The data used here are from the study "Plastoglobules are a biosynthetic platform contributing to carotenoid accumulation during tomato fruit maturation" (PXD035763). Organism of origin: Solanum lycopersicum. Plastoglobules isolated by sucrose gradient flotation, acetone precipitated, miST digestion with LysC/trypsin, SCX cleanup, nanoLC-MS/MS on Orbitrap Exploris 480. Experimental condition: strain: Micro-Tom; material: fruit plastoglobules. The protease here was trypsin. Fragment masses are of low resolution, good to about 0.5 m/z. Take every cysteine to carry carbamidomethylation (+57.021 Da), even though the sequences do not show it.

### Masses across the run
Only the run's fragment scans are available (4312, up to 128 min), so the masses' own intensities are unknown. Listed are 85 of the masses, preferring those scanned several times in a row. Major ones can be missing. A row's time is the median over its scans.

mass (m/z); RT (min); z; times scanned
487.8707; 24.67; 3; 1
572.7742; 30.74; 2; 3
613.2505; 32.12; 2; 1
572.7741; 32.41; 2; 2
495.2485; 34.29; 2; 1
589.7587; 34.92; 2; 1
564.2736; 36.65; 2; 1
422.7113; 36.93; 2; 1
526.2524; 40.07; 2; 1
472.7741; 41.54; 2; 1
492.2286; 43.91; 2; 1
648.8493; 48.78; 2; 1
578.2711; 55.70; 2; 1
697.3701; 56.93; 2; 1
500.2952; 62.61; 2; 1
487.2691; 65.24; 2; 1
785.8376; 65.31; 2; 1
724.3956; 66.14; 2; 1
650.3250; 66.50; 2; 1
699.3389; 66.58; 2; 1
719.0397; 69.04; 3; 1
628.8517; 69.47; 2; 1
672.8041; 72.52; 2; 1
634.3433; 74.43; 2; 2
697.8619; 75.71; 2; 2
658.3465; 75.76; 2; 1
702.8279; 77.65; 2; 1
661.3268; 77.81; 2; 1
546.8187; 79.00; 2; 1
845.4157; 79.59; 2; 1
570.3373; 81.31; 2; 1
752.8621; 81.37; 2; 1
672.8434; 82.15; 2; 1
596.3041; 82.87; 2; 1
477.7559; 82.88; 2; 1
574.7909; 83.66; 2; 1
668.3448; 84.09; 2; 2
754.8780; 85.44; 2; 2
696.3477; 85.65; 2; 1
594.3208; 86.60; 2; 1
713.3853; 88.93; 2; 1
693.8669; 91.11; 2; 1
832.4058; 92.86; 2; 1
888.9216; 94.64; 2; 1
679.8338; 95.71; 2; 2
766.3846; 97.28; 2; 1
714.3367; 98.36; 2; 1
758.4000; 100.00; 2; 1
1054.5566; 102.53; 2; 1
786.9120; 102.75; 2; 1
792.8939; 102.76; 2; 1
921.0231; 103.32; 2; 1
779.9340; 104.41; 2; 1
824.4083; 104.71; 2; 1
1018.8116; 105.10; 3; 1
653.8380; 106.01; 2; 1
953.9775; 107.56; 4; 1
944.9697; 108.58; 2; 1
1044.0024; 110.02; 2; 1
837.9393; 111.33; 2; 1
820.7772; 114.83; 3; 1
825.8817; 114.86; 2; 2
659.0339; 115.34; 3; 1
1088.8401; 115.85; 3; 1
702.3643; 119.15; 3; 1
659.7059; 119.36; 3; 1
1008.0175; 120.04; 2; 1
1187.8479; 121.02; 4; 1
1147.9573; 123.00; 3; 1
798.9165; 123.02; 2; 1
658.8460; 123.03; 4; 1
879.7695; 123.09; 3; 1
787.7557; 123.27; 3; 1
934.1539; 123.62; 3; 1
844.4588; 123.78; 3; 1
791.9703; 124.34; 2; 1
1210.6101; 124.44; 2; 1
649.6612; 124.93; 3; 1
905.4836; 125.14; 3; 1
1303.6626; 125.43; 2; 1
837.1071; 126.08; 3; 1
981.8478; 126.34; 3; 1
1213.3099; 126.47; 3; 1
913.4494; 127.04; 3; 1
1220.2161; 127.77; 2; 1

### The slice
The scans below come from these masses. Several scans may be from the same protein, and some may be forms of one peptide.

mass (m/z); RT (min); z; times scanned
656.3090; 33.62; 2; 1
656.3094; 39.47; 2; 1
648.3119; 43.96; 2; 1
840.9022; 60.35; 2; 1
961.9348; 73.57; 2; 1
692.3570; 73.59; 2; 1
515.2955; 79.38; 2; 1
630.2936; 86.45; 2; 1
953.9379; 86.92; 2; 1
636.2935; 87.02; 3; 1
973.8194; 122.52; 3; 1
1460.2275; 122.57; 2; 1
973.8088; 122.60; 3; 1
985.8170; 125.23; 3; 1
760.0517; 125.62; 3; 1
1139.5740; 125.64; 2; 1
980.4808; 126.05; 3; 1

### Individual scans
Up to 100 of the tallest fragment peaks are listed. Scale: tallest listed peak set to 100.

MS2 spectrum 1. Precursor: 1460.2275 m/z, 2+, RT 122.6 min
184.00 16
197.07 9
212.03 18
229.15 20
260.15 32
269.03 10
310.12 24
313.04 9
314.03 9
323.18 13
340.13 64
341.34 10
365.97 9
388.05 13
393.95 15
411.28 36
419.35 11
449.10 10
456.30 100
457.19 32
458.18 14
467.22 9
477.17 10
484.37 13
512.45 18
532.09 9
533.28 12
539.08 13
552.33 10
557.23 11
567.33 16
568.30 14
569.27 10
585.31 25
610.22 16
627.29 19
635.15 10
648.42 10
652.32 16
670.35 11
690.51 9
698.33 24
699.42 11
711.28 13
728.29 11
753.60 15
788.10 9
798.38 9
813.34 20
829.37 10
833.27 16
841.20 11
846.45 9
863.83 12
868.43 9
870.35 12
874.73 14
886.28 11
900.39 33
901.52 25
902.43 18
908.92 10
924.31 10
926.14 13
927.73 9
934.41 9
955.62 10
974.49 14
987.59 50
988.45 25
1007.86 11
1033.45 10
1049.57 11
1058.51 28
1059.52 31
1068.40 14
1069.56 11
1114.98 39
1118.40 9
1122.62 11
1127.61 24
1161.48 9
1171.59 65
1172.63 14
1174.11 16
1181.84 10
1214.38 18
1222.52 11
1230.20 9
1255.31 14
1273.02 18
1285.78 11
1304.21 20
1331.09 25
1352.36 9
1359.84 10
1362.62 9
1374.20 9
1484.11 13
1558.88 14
Top candidate: TDPNQATGTSIQFCNIIASSDLEPVLK
Certainty: 0.99
Explained peaks: {"y2+": 260.15, "y4+": 456.30, "y5+": 585.31, "y6+": 698.33, "y7+": 813.34, "y8+": 900.39, "y9+": 987.59, "y10+": 1058.51, "y11+": 1171.59, "y14+": 1558.88, "y25++": 1352.36, "b3+": 314.03, "b6+": 627.29, "b7+": 728.29, "b9+": 886.28, "b12+": 1214.38, "y5-H2O+": 567.33, "b4-NH3+": 411.28, "b5-NH3+": 539.08, "b6-NH3+": 610.22, "b7-NH3+": 711.28, "b9-H2O+": 868.43, "b11-H2O+": 1068.40, "y4+ isotope": 457.19, "y6+ isotope": 699.42, "y9+ isotope": 988.45, "y11+ isotope": 1172.63}

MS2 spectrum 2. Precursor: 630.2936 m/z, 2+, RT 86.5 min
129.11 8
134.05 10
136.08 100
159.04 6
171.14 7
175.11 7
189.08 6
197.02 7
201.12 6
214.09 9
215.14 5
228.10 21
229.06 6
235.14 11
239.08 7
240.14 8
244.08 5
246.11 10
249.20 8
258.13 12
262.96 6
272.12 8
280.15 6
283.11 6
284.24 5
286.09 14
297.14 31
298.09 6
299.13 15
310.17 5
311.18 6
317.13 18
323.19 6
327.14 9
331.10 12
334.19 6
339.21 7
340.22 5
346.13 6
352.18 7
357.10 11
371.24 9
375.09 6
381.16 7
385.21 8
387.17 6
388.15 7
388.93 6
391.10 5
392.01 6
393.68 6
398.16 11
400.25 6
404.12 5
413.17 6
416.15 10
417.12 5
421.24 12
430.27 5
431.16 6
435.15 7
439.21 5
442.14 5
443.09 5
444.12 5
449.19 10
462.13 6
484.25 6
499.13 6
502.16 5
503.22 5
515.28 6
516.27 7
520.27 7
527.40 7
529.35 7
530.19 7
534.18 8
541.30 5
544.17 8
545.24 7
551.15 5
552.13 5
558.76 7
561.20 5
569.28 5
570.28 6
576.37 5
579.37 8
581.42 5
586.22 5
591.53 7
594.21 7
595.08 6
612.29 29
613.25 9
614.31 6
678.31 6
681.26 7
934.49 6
Top candidate: STGVAYVDGLYD
Certainty: 0.98
Explained peaks: {"y1+": 134.05, "y2+": 297.14, "y6+": 681.26, "b2+": 189.08, "b3+": 246.11, "b5+": 416.15, "b6+": 579.37, "b7+": 678.31, "y4-H2O+": 449.19, "b2-H2O+": 171.14, "b3-H2O+": 228.10, "b4-H2O+": 327.14, "b5-H2O+": 398.16, "a4+": 317.13, "Y immonium": 136.08}

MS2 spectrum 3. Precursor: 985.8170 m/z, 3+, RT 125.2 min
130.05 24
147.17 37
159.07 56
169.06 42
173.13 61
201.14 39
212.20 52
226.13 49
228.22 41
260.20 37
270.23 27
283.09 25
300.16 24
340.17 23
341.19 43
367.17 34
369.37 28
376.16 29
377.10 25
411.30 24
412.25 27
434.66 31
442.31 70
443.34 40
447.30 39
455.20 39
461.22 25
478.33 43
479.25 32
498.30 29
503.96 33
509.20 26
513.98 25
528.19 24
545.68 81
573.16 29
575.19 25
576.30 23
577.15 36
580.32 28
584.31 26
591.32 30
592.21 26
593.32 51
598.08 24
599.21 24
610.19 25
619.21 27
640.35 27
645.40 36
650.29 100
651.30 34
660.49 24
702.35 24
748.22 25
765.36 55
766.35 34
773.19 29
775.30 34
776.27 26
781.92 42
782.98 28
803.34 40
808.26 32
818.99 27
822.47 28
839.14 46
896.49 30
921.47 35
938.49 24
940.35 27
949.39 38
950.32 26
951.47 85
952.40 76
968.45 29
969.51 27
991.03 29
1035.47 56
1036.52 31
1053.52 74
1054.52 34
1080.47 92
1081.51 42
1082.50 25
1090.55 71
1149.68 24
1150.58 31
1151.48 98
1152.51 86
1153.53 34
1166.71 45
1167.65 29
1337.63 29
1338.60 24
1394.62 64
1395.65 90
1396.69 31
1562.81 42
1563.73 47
Top candidate: TVVM[Oxidation]ESYLGGLINPAGWAEWDGDFALK
Certainty: 0.99
Explained peaks: {"y1+": 147.17, "y2+": 260.20, "y4+": 478.33, "y5+": 593.32, "y6+": 650.29, "y7+": 765.36, "y8+": 951.47, "y9+": 1080.47, "y10+": 1151.48, "y11+": 1337.63, "y12+": 1394.62, "y14+": 1562.81, "y15++": 839.14, "b2+": 201.14, "b3+": 300.16, "b4+": 447.30, "b10+": 1053.52, "b11+": 1166.71, "b12++": 640.35, "b18++": 938.49, "y1-NH3+": 130.05, "y4-NH3+": 461.22, "b8-H2O+": 921.47, "b10-H2O+": 1035.47, "a2+": 173.13, "a9+": 968.45, "W immonium": 159.07, "y6+ isotope": 651.30, "y7+ isotope": 766.35, "b10-H2O+ isotope": 1036.52, "b10+ isotope": 1054.52, "y9+ isotope": 1081.51, "y10+ isotope": 1152.51, "b11+ isotope": 1167.65, "y11+ isotope": 1338.60, "y14+ isotope": 1563.73}

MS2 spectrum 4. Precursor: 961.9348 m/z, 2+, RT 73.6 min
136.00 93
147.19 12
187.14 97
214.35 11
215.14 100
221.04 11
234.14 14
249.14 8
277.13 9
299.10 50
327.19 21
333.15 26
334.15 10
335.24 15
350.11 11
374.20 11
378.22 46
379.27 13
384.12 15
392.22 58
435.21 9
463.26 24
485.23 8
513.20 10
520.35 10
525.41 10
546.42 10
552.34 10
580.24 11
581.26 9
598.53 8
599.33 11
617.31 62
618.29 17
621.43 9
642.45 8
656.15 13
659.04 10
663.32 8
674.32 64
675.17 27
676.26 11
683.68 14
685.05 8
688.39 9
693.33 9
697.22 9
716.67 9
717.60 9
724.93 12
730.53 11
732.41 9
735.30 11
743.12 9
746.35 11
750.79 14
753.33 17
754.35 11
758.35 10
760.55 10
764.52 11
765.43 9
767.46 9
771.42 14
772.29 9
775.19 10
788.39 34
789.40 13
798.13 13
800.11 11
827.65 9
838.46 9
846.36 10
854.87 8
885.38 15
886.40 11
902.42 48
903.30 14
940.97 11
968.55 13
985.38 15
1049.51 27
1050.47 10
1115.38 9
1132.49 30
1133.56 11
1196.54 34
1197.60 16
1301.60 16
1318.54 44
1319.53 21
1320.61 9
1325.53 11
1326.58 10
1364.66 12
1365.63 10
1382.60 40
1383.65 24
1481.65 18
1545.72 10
Top candidate: TLYYGEFM[Oxidation]NNGPGAGTSK
Certainty: 0.90
Not ruled out: TLYYGEYMNNGPGAGTSK (0.05)
Different peptides fit this precursor.
Explained peaks, taking the likeliest candidate: {"y1+": 147.19, "y2+": 234.14, "y3+": 335.24, "y4+": 392.22, "y5+": 463.26, "y6+": 520.35, "y7+": 617.31, "y8+": 674.32, "y9+": 788.39, "y10+": 902.42, "y11+": 1049.51, "y11++": 525.41, "y12+": 1196.54, "y13+": 1325.53, "y13++": 663.32, "y14+": 1382.60, "y15+": 1545.72, "y16++": 854.87, "b2+": 215.14, "b3+": 378.22, "y4-H2O+": 374.20, "y7-H2O+": 599.33, "y10-NH3+": 885.38, "b5-H2O+": 580.24, "a2+": 187.14, "a4+": 513.20, "a7+": 846.36, "Y immonium": 136.00, "b3+ isotope": 379.27, "y7+ isotope": 618.29, "y8+ isotope": 675.17, "y9+ isotope": 789.40, "y10+ isotope": 903.30, "y11+ isotope": 1050.47, "y12+ isotope": 1197.60, "y13+ isotope": 1326.58, "y14+ isotope": 1383.65}

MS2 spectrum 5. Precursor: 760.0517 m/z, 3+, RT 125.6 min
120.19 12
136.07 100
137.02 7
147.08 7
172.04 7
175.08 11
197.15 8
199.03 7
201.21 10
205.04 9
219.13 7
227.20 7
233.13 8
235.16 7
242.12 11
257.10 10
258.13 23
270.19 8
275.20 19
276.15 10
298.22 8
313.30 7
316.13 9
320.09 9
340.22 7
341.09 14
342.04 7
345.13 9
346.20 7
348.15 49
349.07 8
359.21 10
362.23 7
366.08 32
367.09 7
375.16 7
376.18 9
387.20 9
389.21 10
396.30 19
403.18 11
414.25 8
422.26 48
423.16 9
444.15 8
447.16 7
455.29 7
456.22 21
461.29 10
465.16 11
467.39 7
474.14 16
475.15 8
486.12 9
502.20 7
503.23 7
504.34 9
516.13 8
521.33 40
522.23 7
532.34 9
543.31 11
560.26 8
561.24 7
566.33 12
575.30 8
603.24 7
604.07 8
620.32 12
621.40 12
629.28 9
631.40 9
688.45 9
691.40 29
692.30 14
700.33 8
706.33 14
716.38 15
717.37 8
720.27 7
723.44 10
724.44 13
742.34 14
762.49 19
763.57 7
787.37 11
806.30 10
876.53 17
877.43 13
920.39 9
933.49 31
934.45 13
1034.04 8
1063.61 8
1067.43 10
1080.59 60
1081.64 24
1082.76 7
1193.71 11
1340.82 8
Top candidate: DSYVTGTVDFIFGNAAVVFQK
Certainty: 0.99
Explained peaks: {"y1+": 147.08, "y2+": 275.20, "y3+": 422.26, "y4+": 521.33, "y5+": 620.32, "y6+": 691.40, "y7+": 762.49, "y8+": 876.53, "y9+": 933.49, "y9++": 467.39, "y10+": 1080.59, "y11+": 1193.71, "y12+": 1340.82, "b3+": 366.08, "b4+": 465.16, "b5+": 566.33, "b7+": 724.44, "b10++": 543.31, "y2-NH3+": 258.13, "y4-NH3+": 504.34, "y10-NH3+": 1063.61, "b3-H2O+": 348.15, "b4-H2O+": 447.16, "b7-H2O+": 706.33, "b9-H2O+": 920.39, "a2+": 175.08, "F immonium": 120.19, "Y immonium": 136.07, "b3+ isotope": 367.09, "y3+ isotope": 423.16, "y4+ isotope": 522.23, "y6+ isotope": 692.30, "y7+ isotope": 763.57, "y8+ isotope": 877.43, "y9+ isotope": 934.45, "y10+ isotope": 1081.64}

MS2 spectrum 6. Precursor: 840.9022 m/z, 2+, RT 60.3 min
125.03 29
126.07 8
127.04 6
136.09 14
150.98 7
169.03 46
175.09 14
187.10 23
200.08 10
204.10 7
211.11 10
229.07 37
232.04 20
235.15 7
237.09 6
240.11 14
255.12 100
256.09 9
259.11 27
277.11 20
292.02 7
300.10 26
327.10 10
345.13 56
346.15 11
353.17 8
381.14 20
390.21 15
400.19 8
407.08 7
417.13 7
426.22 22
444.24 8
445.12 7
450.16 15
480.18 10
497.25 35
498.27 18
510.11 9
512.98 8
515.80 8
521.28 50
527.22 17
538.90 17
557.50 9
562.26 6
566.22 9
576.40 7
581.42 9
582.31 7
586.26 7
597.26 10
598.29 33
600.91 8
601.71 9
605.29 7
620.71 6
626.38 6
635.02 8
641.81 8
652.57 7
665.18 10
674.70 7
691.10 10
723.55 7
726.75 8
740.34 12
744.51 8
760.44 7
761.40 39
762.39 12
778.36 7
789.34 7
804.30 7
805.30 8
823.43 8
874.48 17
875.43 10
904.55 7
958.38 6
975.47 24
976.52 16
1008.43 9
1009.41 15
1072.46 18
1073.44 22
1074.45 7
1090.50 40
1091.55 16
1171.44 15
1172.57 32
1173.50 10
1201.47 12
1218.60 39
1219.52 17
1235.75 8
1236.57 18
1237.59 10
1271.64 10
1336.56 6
Top candidate: IDAYQDTLYAHSQR
Certainty: 0.99
Explained peaks: {"y1+": 175.09, "y3+": 390.21, "y4+": 527.22, "y5+": 598.29, "y6+": 761.40, "y7+": 874.48, "y8+": 975.47, "y9+": 1090.50, "y10+": 1218.60, "y12++": 726.75, "b2+": 229.07, "b3+": 300.10, "y8-NH3+": 958.38, "y9-H2O+": 1072.46, "y9-NH3+": 1073.44, "b2-H2O+": 211.11, "b7-H2O+": 789.34, "Y immonium": 136.09, "y6+ isotope": 762.39, "y7+ isotope": 875.43, "y8+ isotope": 976.52, "y9-NH3+ isotope": 1074.45, "y9+ isotope": 1091.55, "y10+ isotope": 1219.52}

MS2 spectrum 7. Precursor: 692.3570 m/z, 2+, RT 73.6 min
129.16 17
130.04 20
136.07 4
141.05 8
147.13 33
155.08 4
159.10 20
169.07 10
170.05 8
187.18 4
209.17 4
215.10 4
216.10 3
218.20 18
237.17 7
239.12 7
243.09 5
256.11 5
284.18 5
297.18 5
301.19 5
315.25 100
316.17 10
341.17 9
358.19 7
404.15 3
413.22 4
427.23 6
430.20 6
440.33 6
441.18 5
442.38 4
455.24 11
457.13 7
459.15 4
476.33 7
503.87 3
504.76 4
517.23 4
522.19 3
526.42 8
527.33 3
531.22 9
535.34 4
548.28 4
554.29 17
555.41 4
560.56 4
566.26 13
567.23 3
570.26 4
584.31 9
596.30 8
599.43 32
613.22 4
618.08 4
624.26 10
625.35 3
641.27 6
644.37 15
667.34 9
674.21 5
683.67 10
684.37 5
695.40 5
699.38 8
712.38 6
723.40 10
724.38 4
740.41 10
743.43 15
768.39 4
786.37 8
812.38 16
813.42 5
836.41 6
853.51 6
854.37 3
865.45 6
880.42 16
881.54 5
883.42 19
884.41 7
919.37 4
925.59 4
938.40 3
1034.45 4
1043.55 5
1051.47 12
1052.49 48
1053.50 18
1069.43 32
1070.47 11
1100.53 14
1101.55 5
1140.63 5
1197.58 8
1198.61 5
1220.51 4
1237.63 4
Top candidate: WPGYHVITDPAK
Certainty: 0.99
Explained peaks: {"y1+": 147.13, "y2+": 218.20, "y3+": 315.25, "y4+": 430.20, "y5+": 531.22, "y6+": 644.37, "y7+": 743.43, "y8+": 880.42, "y9+": 1043.55, "y10+": 1100.53, "y11+": 1197.58, "y11++": 599.43, "b2+": 284.18, "b3+": 341.17, "b5+": 641.27, "b6+": 740.41, "b7+": 853.51, "b9+": 1069.43, "b11+": 1237.63, "y1-H2O+": 129.16, "y1-NH3+": 130.04, "y3-H2O+": 297.18, "y4-NH3+": 413.22, "b5-NH3+": 624.26, "b9-H2O+": 1051.47, "a2+": 256.11, "a4+": 476.33, "a5+": 613.22, "a6+": 712.38, "p-H2O++": 683.67, "Y immonium": 136.07, "b5-NH3+ isotope": 625.35, "b7+ isotope": 854.37, "y8+ isotope": 881.54, "b9+ isotope": 1070.47, "y10+ isotope": 1101.55, "y11+ isotope": 1198.61}

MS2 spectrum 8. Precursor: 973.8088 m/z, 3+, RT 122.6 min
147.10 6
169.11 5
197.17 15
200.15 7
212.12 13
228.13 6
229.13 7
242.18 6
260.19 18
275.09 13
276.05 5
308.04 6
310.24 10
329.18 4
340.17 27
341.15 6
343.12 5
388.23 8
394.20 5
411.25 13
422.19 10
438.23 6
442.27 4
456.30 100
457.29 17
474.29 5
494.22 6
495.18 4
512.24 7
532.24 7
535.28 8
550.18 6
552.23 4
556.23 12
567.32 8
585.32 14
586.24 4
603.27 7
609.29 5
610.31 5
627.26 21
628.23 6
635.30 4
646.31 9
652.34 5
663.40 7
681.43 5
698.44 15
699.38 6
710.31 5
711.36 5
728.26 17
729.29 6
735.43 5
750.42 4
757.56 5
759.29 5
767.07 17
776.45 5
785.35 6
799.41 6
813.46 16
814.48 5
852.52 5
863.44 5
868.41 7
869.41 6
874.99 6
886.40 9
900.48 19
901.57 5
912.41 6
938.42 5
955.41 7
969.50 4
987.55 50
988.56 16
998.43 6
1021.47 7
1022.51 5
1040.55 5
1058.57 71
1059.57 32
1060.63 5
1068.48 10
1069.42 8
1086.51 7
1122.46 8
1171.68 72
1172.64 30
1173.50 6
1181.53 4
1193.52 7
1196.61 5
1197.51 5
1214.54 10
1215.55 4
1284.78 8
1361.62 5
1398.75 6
Same neutral mass as scan 1, at another charge and at about the same time. The peaks in common include scan 1's y4+, y5+, y6+, y7+, y8+, y9+, y10+ and y11+.
Top candidate: TDPNQATGTSIQFCNIIASSDLEPVLK
Certainty: 0.99
Explained peaks: {"y1+": 147.10, "y2+": 260.19, "y4+": 456.30, "y5+": 585.32, "y6+": 698.44, "y7+": 813.46, "y8+": 900.48, "y9+": 987.55, "y10+": 1058.57, "y11+": 1171.68, "y12+": 1284.78, "y13+": 1398.75, "b5+": 556.23, "b6+": 627.26, "b7+": 728.26, "b8+": 785.35, "b9+": 886.40, "b11+": 1086.51, "b12+": 1214.54, "b13+": 1361.62, "b16++": 874.99, "y2-H2O+": 242.18, "y5-H2O+": 567.32, "y9-H2O+": 969.50, "y10-H2O+": 1040.55, "b6-H2O+": 609.29, "b7-H2O+": 710.31, "b9-H2O+": 868.41, "b10-H2O+": 955.41, "b12-H2O+": 1196.61, "b11-H2O+ or y19++": 1068.48, "y4+ isotope": 457.29, "y5+ isotope": 586.24, "b6+ isotope": 628.23, "y6+ isotope": 699.38, "b7+ isotope": 729.29, "y7+ isotope": 814.48, "y8+ isotope": 901.57, "y9+ isotope": 988.56, "y10+ isotope": 1059.57, "y11+ isotope": 1172.64, "b12+ isotope": 1215.55}

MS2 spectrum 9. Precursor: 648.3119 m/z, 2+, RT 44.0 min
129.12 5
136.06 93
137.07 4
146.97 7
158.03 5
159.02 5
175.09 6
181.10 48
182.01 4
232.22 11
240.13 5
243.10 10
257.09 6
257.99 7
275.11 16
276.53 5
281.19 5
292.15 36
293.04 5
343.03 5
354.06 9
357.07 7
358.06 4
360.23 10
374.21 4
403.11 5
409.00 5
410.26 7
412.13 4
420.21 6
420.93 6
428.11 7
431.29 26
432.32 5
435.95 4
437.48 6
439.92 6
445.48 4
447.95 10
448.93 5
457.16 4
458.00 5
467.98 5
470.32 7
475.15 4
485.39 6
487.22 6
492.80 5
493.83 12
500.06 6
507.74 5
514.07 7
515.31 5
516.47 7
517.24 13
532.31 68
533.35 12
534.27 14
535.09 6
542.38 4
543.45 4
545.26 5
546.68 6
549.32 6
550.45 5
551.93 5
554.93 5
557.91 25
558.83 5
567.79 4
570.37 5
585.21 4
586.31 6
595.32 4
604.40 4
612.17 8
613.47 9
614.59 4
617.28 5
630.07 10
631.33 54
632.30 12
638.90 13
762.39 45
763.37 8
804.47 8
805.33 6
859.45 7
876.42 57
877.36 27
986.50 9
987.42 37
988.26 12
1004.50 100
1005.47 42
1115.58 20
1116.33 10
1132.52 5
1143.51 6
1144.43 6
Top candidate: YQQNMVTAQGR
Certainty: 0.99
Explained peaks: {"y1+": 175.09, "y2+": 232.22, "y3+": 360.23, "y4+": 431.29, "y5+": 532.31, "y6+": 631.33, "y7+": 762.39, "y8+": 876.42, "y9+": 1004.50, "y10+": 1132.52, "b2+": 292.15, "b3+": 420.21, "b4+": 534.27, "y8-NH3+": 859.45, "y9-H2O+": 986.50, "y9-H2O++": 493.83, "y10-NH3+": 1115.58, "y10-H2O++": 557.91, "b2-NH3+": 275.11, "b3-NH3+": 403.11, "b4-NH3+": 517.24, "y4+ isotope": 432.32, "y5+ isotope": 533.35, "b4+ isotope": 535.09, "y6+ isotope": 632.30, "y7+ isotope": 763.37, "y8+ isotope": 877.36, "y9+ isotope": 1005.47}

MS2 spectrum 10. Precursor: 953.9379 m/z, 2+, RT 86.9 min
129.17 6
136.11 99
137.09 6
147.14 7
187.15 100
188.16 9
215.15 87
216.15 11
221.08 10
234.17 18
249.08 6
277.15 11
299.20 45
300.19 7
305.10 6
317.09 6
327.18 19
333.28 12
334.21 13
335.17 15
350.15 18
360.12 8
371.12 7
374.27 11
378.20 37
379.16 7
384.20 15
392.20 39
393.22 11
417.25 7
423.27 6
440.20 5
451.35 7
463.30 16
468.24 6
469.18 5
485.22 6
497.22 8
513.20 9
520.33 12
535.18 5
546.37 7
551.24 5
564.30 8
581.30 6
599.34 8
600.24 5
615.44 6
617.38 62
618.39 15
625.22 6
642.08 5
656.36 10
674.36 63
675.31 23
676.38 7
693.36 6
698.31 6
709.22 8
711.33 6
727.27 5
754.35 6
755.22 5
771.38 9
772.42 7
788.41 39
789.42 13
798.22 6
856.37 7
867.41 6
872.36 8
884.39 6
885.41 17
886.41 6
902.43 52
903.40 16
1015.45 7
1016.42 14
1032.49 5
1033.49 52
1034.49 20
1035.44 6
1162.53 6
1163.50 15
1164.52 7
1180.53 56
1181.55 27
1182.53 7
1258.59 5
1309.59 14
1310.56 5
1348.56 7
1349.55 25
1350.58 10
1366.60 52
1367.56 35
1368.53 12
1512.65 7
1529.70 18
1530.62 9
Relative to scan 4, the neutral mass is about 15.99 Da lighter. Shared peaks include that scan's y3+, y4+, y5+, y6+, y7+, y8+, y9+ and y10+. Moved by the same mass: scan 4's y11+ to 1033.49, y12+ to 1180.53, y13+ to 1309.59, y14+ to 1366.60, y15+ to 1529.70.
Top candidate: TLYYGEFMNNGPGAGTSK
Certainty: 0.99
Explained peaks: {"y1+": 147.14, "y2+": 234.17, "y3+": 335.17, "y4+": 392.20, "y5+": 463.30, "y6+": 520.33, "y7+": 617.38, "y8+": 674.36, "y9+": 788.41, "y10+": 902.43, "y11+": 1033.49, "y12+": 1180.53, "y13+": 1309.59, "y14+": 1366.60, "y15+": 1529.70, "b2+": 215.15, "b3+": 378.20, "b6+": 727.27, "y1-H2O+": 129.17, "y4-H2O+": 374.27, "y7-H2O+": 599.34, "y8-H2O+": 656.36, "y9-NH3+": 771.38, "y10-H2O+": 884.39, "y10-NH3+": 885.41, "y11-H2O+": 1015.45, "y11-NH3+": 1016.42, "y12-H2O+": 1162.53, "y12-NH3+": 1163.50, "y14-H2O+": 1348.56, "y14-NH3+": 1349.55, "y15-NH3+": 1512.65, "b3-H2O+": 360.12, "b5-NH3+": 581.30, "b7-H2O+": 856.37, "a2+": 187.15, "a3+": 350.15, "a4+": 513.20, "Y immonium": 136.11, "b3+ isotope": 379.16, "y4+ isotope": 393.22, "y7+ isotope": 618.39, "y8+ isotope": 675.31, "y9+ isotope": 789.42, "y10-NH3+ isotope": 886.41, "y10+ isotope": 903.40, "y11+ isotope": 1034.49, "y12-NH3+ isotope": 1164.52, "y12+ isotope": 1181.55, "y13+ isotope": 1310.56, "y14-NH3+ isotope": 1350.58, "y14+ isotope": 1367.56, "y15+ isotope": 1530.62}

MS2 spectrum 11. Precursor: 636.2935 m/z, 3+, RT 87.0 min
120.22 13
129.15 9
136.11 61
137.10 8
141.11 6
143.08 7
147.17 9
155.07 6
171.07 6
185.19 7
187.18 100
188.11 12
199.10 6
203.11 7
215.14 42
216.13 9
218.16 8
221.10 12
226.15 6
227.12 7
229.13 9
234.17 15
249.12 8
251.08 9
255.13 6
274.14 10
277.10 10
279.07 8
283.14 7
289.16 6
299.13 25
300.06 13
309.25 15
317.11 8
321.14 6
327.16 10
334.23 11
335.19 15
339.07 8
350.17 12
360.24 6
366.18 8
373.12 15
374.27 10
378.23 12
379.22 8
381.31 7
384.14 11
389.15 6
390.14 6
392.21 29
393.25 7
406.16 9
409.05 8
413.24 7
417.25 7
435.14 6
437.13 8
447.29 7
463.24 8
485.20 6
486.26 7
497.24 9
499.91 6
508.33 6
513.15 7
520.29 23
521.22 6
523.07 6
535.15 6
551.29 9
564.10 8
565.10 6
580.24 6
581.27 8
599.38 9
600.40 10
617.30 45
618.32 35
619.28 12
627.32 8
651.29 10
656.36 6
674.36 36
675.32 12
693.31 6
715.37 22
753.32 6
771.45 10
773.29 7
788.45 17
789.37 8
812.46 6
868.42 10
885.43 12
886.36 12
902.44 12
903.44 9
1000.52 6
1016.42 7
The same neutral mass as scan 10, at another charge and at about the same time. Shared peaks include that scan's y3+, y4+, y5+, y6+, y7+, y8+, y9+ and y10+.
Top candidate: TLYYGEFMNNGPGAGTSK
Certainty: 0.99
Explained peaks: {"y1+": 147.17, "y2+": 234.17, "y3+": 335.19, "y4+": 392.21, "y5+": 463.24, "y6+": 520.29, "y7+": 617.30, "y7++": 309.25, "y8+": 674.36, "y9+": 788.45, "y10+": 902.44, "b2+": 215.14, "b3+": 378.23, "y1-H2O+": 129.15, "y8-H2O+": 656.36, "y10-NH3+": 885.43, "b3-H2O+": 360.24, "b9-H2O++": 551.29, "a2+": 187.18, "a3+": 350.17, "F immonium": 120.22, "Y immonium": 136.11, "y4+ isotope": 393.25, "y6+ isotope": 521.22, "y8+ isotope": 675.32, "y9+ isotope": 789.37}

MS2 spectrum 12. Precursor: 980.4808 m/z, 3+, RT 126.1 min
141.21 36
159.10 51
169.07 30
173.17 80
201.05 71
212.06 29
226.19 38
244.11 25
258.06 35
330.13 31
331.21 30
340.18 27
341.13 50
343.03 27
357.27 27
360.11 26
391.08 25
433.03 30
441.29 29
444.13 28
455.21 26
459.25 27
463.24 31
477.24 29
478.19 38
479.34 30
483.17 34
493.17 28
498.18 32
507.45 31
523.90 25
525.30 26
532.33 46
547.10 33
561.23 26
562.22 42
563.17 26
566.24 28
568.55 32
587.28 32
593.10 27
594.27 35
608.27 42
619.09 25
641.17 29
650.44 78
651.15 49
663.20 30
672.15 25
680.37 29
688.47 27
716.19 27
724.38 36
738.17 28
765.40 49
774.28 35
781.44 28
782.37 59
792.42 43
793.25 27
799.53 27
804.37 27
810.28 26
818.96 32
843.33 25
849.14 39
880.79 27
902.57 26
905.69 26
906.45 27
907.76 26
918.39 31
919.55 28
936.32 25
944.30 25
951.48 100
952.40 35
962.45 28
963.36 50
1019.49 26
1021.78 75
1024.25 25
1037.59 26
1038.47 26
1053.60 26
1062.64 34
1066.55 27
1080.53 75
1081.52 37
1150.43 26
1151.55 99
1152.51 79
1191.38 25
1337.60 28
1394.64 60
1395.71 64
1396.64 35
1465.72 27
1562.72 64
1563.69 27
Relative to scan 3, the neutral mass is about 16.01 Da lighter. Recurring here: scan 3's y6+, y7+, y8+, y9+, y10+, y11+, y12+ and y14+. Moved by the same mass: that scan's b10+ to 1037.59.
Top candidate: TVVMESYLGGLINPAGWAEWDGDFALK
Certainty: 0.99
Explained peaks: {"y3+": 331.21, "y4+": 478.19, "y6+": 650.44, "y7+": 765.40, "y8+": 951.48, "y9+": 1080.53, "y10+": 1151.55, "y11+": 1337.60, "y12+": 1394.64, "y13+": 1465.72, "y14+": 1562.72, "b2+": 201.05, "b7+": 810.28, "b10+": 1037.59, "b14++": 738.17, "b7-H2O+": 792.42, "b9-H2O+": 962.45, "b10-H2O+": 1019.49, "b13-H2O++": 680.37, "a2+": 173.17, "W immonium": 159.10, "b7-H2O+ isotope": 793.25, "y8+ isotope": 952.40, "y9+ isotope": 1081.52, "y10+ isotope": 1152.51, "y12+ isotope": 1395.71, "y14+ isotope": 1563.69}

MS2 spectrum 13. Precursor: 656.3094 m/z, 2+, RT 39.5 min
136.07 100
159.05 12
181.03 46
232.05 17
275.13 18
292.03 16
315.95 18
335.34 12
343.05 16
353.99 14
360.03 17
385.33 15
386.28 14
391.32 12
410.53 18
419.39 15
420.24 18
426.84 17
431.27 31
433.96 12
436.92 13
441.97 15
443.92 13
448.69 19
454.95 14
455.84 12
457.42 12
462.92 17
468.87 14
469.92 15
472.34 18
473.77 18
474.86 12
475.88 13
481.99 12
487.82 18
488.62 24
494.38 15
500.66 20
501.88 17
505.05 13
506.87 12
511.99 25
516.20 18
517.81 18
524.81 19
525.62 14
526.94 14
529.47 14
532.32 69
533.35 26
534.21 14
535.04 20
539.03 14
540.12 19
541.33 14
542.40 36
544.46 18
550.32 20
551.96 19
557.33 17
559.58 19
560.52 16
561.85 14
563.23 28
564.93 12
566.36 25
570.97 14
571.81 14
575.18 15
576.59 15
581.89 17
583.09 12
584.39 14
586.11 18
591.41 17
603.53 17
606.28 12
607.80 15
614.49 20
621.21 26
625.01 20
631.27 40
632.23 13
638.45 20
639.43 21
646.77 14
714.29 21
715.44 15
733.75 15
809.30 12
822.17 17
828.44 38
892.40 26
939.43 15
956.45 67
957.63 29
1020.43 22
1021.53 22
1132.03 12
Compared with scan 9, this peptide measures about 15.99 Da heavier. Shared peaks include that scan's b2+, b3+, y2+, y3+, y4+, y5+ and y6+. Moved by the same mass: that scan's y8+ to 892.40, y9+ to 1020.43.
Top candidate: YQQNM[Oxidation]VTAQGR
Certainty: 0.99
Explained peaks: {"y2+": 232.05, "y3+": 360.03, "y4+": 431.27, "y5+": 532.32, "y6+": 631.27, "y8+": 892.40, "y9+": 1020.43, "b2+": 292.03, "b3+": 420.24, "b2-NH3+": 275.13, "b4-H2O+": 516.20, "y5+ isotope": 533.35, "y6+ isotope": 632.23}

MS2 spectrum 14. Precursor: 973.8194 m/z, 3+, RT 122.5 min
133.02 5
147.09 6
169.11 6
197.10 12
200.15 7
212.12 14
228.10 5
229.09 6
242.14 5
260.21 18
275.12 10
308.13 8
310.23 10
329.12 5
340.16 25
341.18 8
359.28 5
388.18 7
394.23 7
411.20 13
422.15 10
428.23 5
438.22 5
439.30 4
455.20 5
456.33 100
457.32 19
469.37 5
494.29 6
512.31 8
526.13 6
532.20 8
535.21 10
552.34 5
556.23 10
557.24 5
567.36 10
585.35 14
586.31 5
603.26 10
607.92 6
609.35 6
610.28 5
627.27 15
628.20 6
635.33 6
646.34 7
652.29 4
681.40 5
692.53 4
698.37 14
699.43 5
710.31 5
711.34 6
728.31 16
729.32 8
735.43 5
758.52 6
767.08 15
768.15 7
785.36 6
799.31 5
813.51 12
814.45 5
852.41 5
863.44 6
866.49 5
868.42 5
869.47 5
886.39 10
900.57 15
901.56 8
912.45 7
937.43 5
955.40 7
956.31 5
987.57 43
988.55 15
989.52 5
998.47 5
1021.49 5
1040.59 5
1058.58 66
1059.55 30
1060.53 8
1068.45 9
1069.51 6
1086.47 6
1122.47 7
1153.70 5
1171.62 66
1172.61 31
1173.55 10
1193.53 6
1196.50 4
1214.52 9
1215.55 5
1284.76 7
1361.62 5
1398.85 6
The same neutral mass as scan 1, at another charge and at about the same time. The peaks in common include scan 1's y4+, y5+, y6+, y7+, y8+, y9+, y10+ and y11+.
Top candidate: TDPNQATGTSIQFCNIIASSDLEPVLK
Certainty: 0.99
Explained peaks: {"y1+": 147.09, "y2+": 260.21, "y3+": 359.28, "y4+": 456.33, "y5+": 585.35, "y6+": 698.37, "y7+": 813.51, "y8+": 900.57, "y9+": 987.57, "y9++": 494.29, "y10+": 1058.58, "y11+": 1171.62, "y12+": 1284.76, "y13+": 1398.85, "b4+": 428.23, "b5+": 556.23, "b6+": 627.27, "b7+": 728.31, "b8+": 785.36, "b9+": 886.39, "b11+": 1086.47, "b12+": 1214.52, "b13+": 1361.62, "y5-H2O+": 567.36, "y10-H2O+": 1040.59, "y11-H2O+": 1153.70, "b4-NH3+": 411.20, "b6-H2O+": 609.35, "b7-H2O+": 710.31, "b7-NH3+": 711.34, "b9-H2O+": 868.42, "b10-H2O+": 955.40, "b11-H2O+ or y19++": 1068.45, "y4+ isotope": 457.32, "b5+ isotope": 557.24, "b6+ isotope": 628.20, "y6+ isotope": 699.43, "b7+ isotope": 729.32, "y7+ isotope": 814.45, "y8+ isotope": 901.56, "b10-H2O+ isotope": 956.31, "y9+ isotope": 988.55, "y10+ isotope": 1059.55, "y11+ isotope": 1172.61, "b12+ isotope": 1215.55}

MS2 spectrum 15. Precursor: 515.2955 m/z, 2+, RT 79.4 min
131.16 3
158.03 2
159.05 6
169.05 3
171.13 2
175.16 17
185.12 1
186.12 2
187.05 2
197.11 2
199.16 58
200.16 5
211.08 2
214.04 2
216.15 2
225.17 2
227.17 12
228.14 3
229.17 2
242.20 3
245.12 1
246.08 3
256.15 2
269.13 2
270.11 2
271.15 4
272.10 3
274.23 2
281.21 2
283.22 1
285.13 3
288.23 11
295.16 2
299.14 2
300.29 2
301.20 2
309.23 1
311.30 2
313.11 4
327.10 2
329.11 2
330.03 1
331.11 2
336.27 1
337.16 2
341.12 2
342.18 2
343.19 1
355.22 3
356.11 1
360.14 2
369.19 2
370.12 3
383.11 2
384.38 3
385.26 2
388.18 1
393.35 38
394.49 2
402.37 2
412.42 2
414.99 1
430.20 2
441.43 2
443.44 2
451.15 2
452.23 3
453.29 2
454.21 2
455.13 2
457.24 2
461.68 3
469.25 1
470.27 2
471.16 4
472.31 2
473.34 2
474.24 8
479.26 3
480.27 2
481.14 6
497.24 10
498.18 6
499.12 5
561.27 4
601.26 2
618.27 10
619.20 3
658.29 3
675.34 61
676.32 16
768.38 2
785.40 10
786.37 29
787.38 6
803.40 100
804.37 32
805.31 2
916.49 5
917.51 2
Top candidate: LIQGGSWLR
Certainty: 0.99
Explained peaks: {"y1+": 175.16, "y2+": 288.23, "y3+": 474.24, "y4+": 561.27, "y5+": 618.27, "y6+": 675.34, "y7+": 803.40, "y8+": 916.49, "b2+": 227.17, "b3+": 355.22, "y1-NH3+": 158.03, "y2-NH3+": 271.15, "y6-NH3+": 658.29, "y7-H2O+": 785.40, "y7-NH3+": 786.37, "y7-H2O++": 393.35, "b5-H2O+": 451.15, "b5-NH3+": 452.23, "a2+": 199.16, "W immonium": 159.05, "y5+ isotope": 619.20, "y6+ isotope": 676.32, "y7-NH3+ isotope": 787.38, "y7+ isotope": 804.37, "y8+ isotope": 917.51}

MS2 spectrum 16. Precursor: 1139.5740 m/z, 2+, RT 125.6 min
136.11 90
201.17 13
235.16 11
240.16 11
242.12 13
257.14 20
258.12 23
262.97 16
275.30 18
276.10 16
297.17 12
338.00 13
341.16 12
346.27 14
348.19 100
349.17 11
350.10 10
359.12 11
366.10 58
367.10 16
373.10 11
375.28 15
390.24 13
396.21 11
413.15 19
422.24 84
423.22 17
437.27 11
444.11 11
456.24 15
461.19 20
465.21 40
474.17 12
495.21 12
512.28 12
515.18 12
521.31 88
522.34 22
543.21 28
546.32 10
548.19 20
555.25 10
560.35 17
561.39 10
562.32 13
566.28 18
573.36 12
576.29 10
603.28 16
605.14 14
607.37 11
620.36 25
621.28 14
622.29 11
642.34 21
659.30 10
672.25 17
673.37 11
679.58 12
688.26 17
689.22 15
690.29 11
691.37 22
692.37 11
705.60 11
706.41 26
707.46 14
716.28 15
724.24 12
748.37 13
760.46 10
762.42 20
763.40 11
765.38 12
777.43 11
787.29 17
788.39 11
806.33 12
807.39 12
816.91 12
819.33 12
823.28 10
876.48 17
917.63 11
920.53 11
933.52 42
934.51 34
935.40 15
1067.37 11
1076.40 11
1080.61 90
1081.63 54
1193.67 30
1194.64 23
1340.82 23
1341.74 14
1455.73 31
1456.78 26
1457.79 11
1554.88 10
The same neutral mass as scan 5, at another charge and at about the same time. Recurring here: scan 5's y5+, y6+, y7+, y8+, y9+, y10+, y11+ and y12+.
Top candidate: DSYVTGTVDFIFGNAAVVFQK
Certainty: 0.99
Explained peaks: {"y2+": 275.30, "y3+": 422.24, "y4+": 521.31, "y5+": 620.36, "y6+": 691.37, "y7+": 762.42, "y8+": 876.48, "y9+": 933.52, "y10+": 1080.61, "y11+": 1193.67, "y12+": 1340.82, "y13+": 1455.73, "y14+": 1554.88, "b3+": 366.10, "b4+": 465.21, "b5+": 566.28, "b7+": 724.24, "b8+": 823.28, "y2-H2O+": 257.14, "y2-NH3+": 258.12, "b3-H2O+": 348.19, "b5-H2O+": 548.19, "b10-H2O+": 1067.37, "a4+": 437.27, "Y immonium": 136.11, "b3+ isotope": 367.10, "y3+ isotope": 423.22, "y4+ isotope": 522.34, "y6+ isotope": 692.37, "y7+ isotope": 763.40, "y10+ isotope": 1081.63, "y11+ isotope": 1194.64, "y12+ isotope": 1341.74, "y13+ isotope": 1456.78}

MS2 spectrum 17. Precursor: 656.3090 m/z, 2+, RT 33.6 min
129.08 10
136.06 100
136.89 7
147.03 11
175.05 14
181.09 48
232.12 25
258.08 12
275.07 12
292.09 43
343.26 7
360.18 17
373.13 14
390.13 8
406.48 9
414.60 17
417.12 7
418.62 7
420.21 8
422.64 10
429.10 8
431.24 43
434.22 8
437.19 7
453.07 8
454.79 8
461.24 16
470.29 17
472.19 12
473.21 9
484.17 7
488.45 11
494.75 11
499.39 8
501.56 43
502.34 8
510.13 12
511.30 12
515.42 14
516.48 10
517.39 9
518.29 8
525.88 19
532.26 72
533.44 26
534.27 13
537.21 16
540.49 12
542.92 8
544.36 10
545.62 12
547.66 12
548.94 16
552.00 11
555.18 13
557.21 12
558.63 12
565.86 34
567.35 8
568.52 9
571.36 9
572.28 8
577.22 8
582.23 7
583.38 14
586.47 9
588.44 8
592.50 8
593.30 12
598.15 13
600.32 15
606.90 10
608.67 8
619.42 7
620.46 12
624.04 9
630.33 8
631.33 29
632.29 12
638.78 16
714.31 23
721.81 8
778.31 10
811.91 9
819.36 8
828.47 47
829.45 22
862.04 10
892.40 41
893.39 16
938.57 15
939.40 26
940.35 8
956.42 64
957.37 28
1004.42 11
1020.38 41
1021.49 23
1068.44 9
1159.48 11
Same precursor as scan 13, but 6 min earlier. The peaks in common include that scan's b3+, y2+, y3+, y4+, y5+, y6+, y8+ and y9+.
Top candidate: YQQNM[Oxidation]VTAQGR
Certainty: 0.99
Explained peaks: {"y1+": 175.05, "y2+": 232.12, "y3+": 360.18, "y4+": 431.24, "y5+": 532.26, "y6+": 631.33, "y7+": 778.31, "y8+": 892.40, "y9+": 1020.38, "b2+": 292.09, "b3+": 420.21, "y3-NH3+": 343.26, "y10-H2O++": 565.86, "b2-NH3+": 275.07, "y5+ isotope": 533.44, "y6+ isotope": 632.29, "y8+ isotope": 893.39, "y9+ isotope": 1021.49}

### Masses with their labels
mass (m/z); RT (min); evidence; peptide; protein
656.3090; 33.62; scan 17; YQQNM[Oxidation]VTAQGR; PME1.9 (or a close relative)
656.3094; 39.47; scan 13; YQQNM[Oxidation]VTAQGR; PME1.9 (or a close relative)
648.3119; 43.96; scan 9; YQQNMVTAQGR; PME1.9 (or a close relative)
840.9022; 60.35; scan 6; IDAYQDTLYAHSQR; PME1.9 (or a close relative)
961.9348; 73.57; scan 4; TLYYGEFM[Oxidation]NNGPGAGTSK; PME1.9 (or a close relative)
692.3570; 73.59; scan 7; WPGYHVITDPAK; PME1.9
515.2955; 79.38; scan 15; LIQGGSWLR; PME1.9 (or a close relative)
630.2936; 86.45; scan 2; STGVAYVDGLYD; PME1.9 (or a close relative)
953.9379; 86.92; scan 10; TLYYGEFMNNGPGAGTSK; PME1.9 (or a close relative)
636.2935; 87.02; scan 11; TLYYGEFMNNGPGAGTSK; PME1.9 (or a close relative)
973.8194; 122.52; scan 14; TDPNQATGTSIQFCNIIASSDLEPVLK; PME1.9 (or a close relative)
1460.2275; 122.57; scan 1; TDPNQATGTSIQFCNIIASSDLEPVLK; PME1.9 (or a close relative)
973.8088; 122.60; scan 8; TDPNQATGTSIQFCNIIASSDLEPVLK; PME1.9 (or a close relative)
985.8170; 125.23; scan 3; TVVM[Oxidation]ESYLGGLINPAGWAEWDGDFALK; PME1.9 (or a close relative)
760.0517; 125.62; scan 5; DSYVTGTVDFIFGNAAVVFQK; PME1.9 (or a close relative)
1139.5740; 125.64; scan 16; DSYVTGTVDFIFGNAAVVFQK; PME1.9 (or a close relative)
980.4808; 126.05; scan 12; TVVMESYLGGLINPAGWAEWDGDFALK; PME1.9 (or a close relative)

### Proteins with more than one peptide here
- Scans 1, 2, 3, 4, 5, 6, 7, 8, 9, 10, 11, 12, 13, 14, 15, 16 and 17: 9 peptides of Pectinesterase 1 (PME1.9, P14280). These scans cover residues 356-369, 374-394, 405-442, 458-502, 506-517 and 526-546 of its 546 residues. 8 of the peptides could also come from a close relative.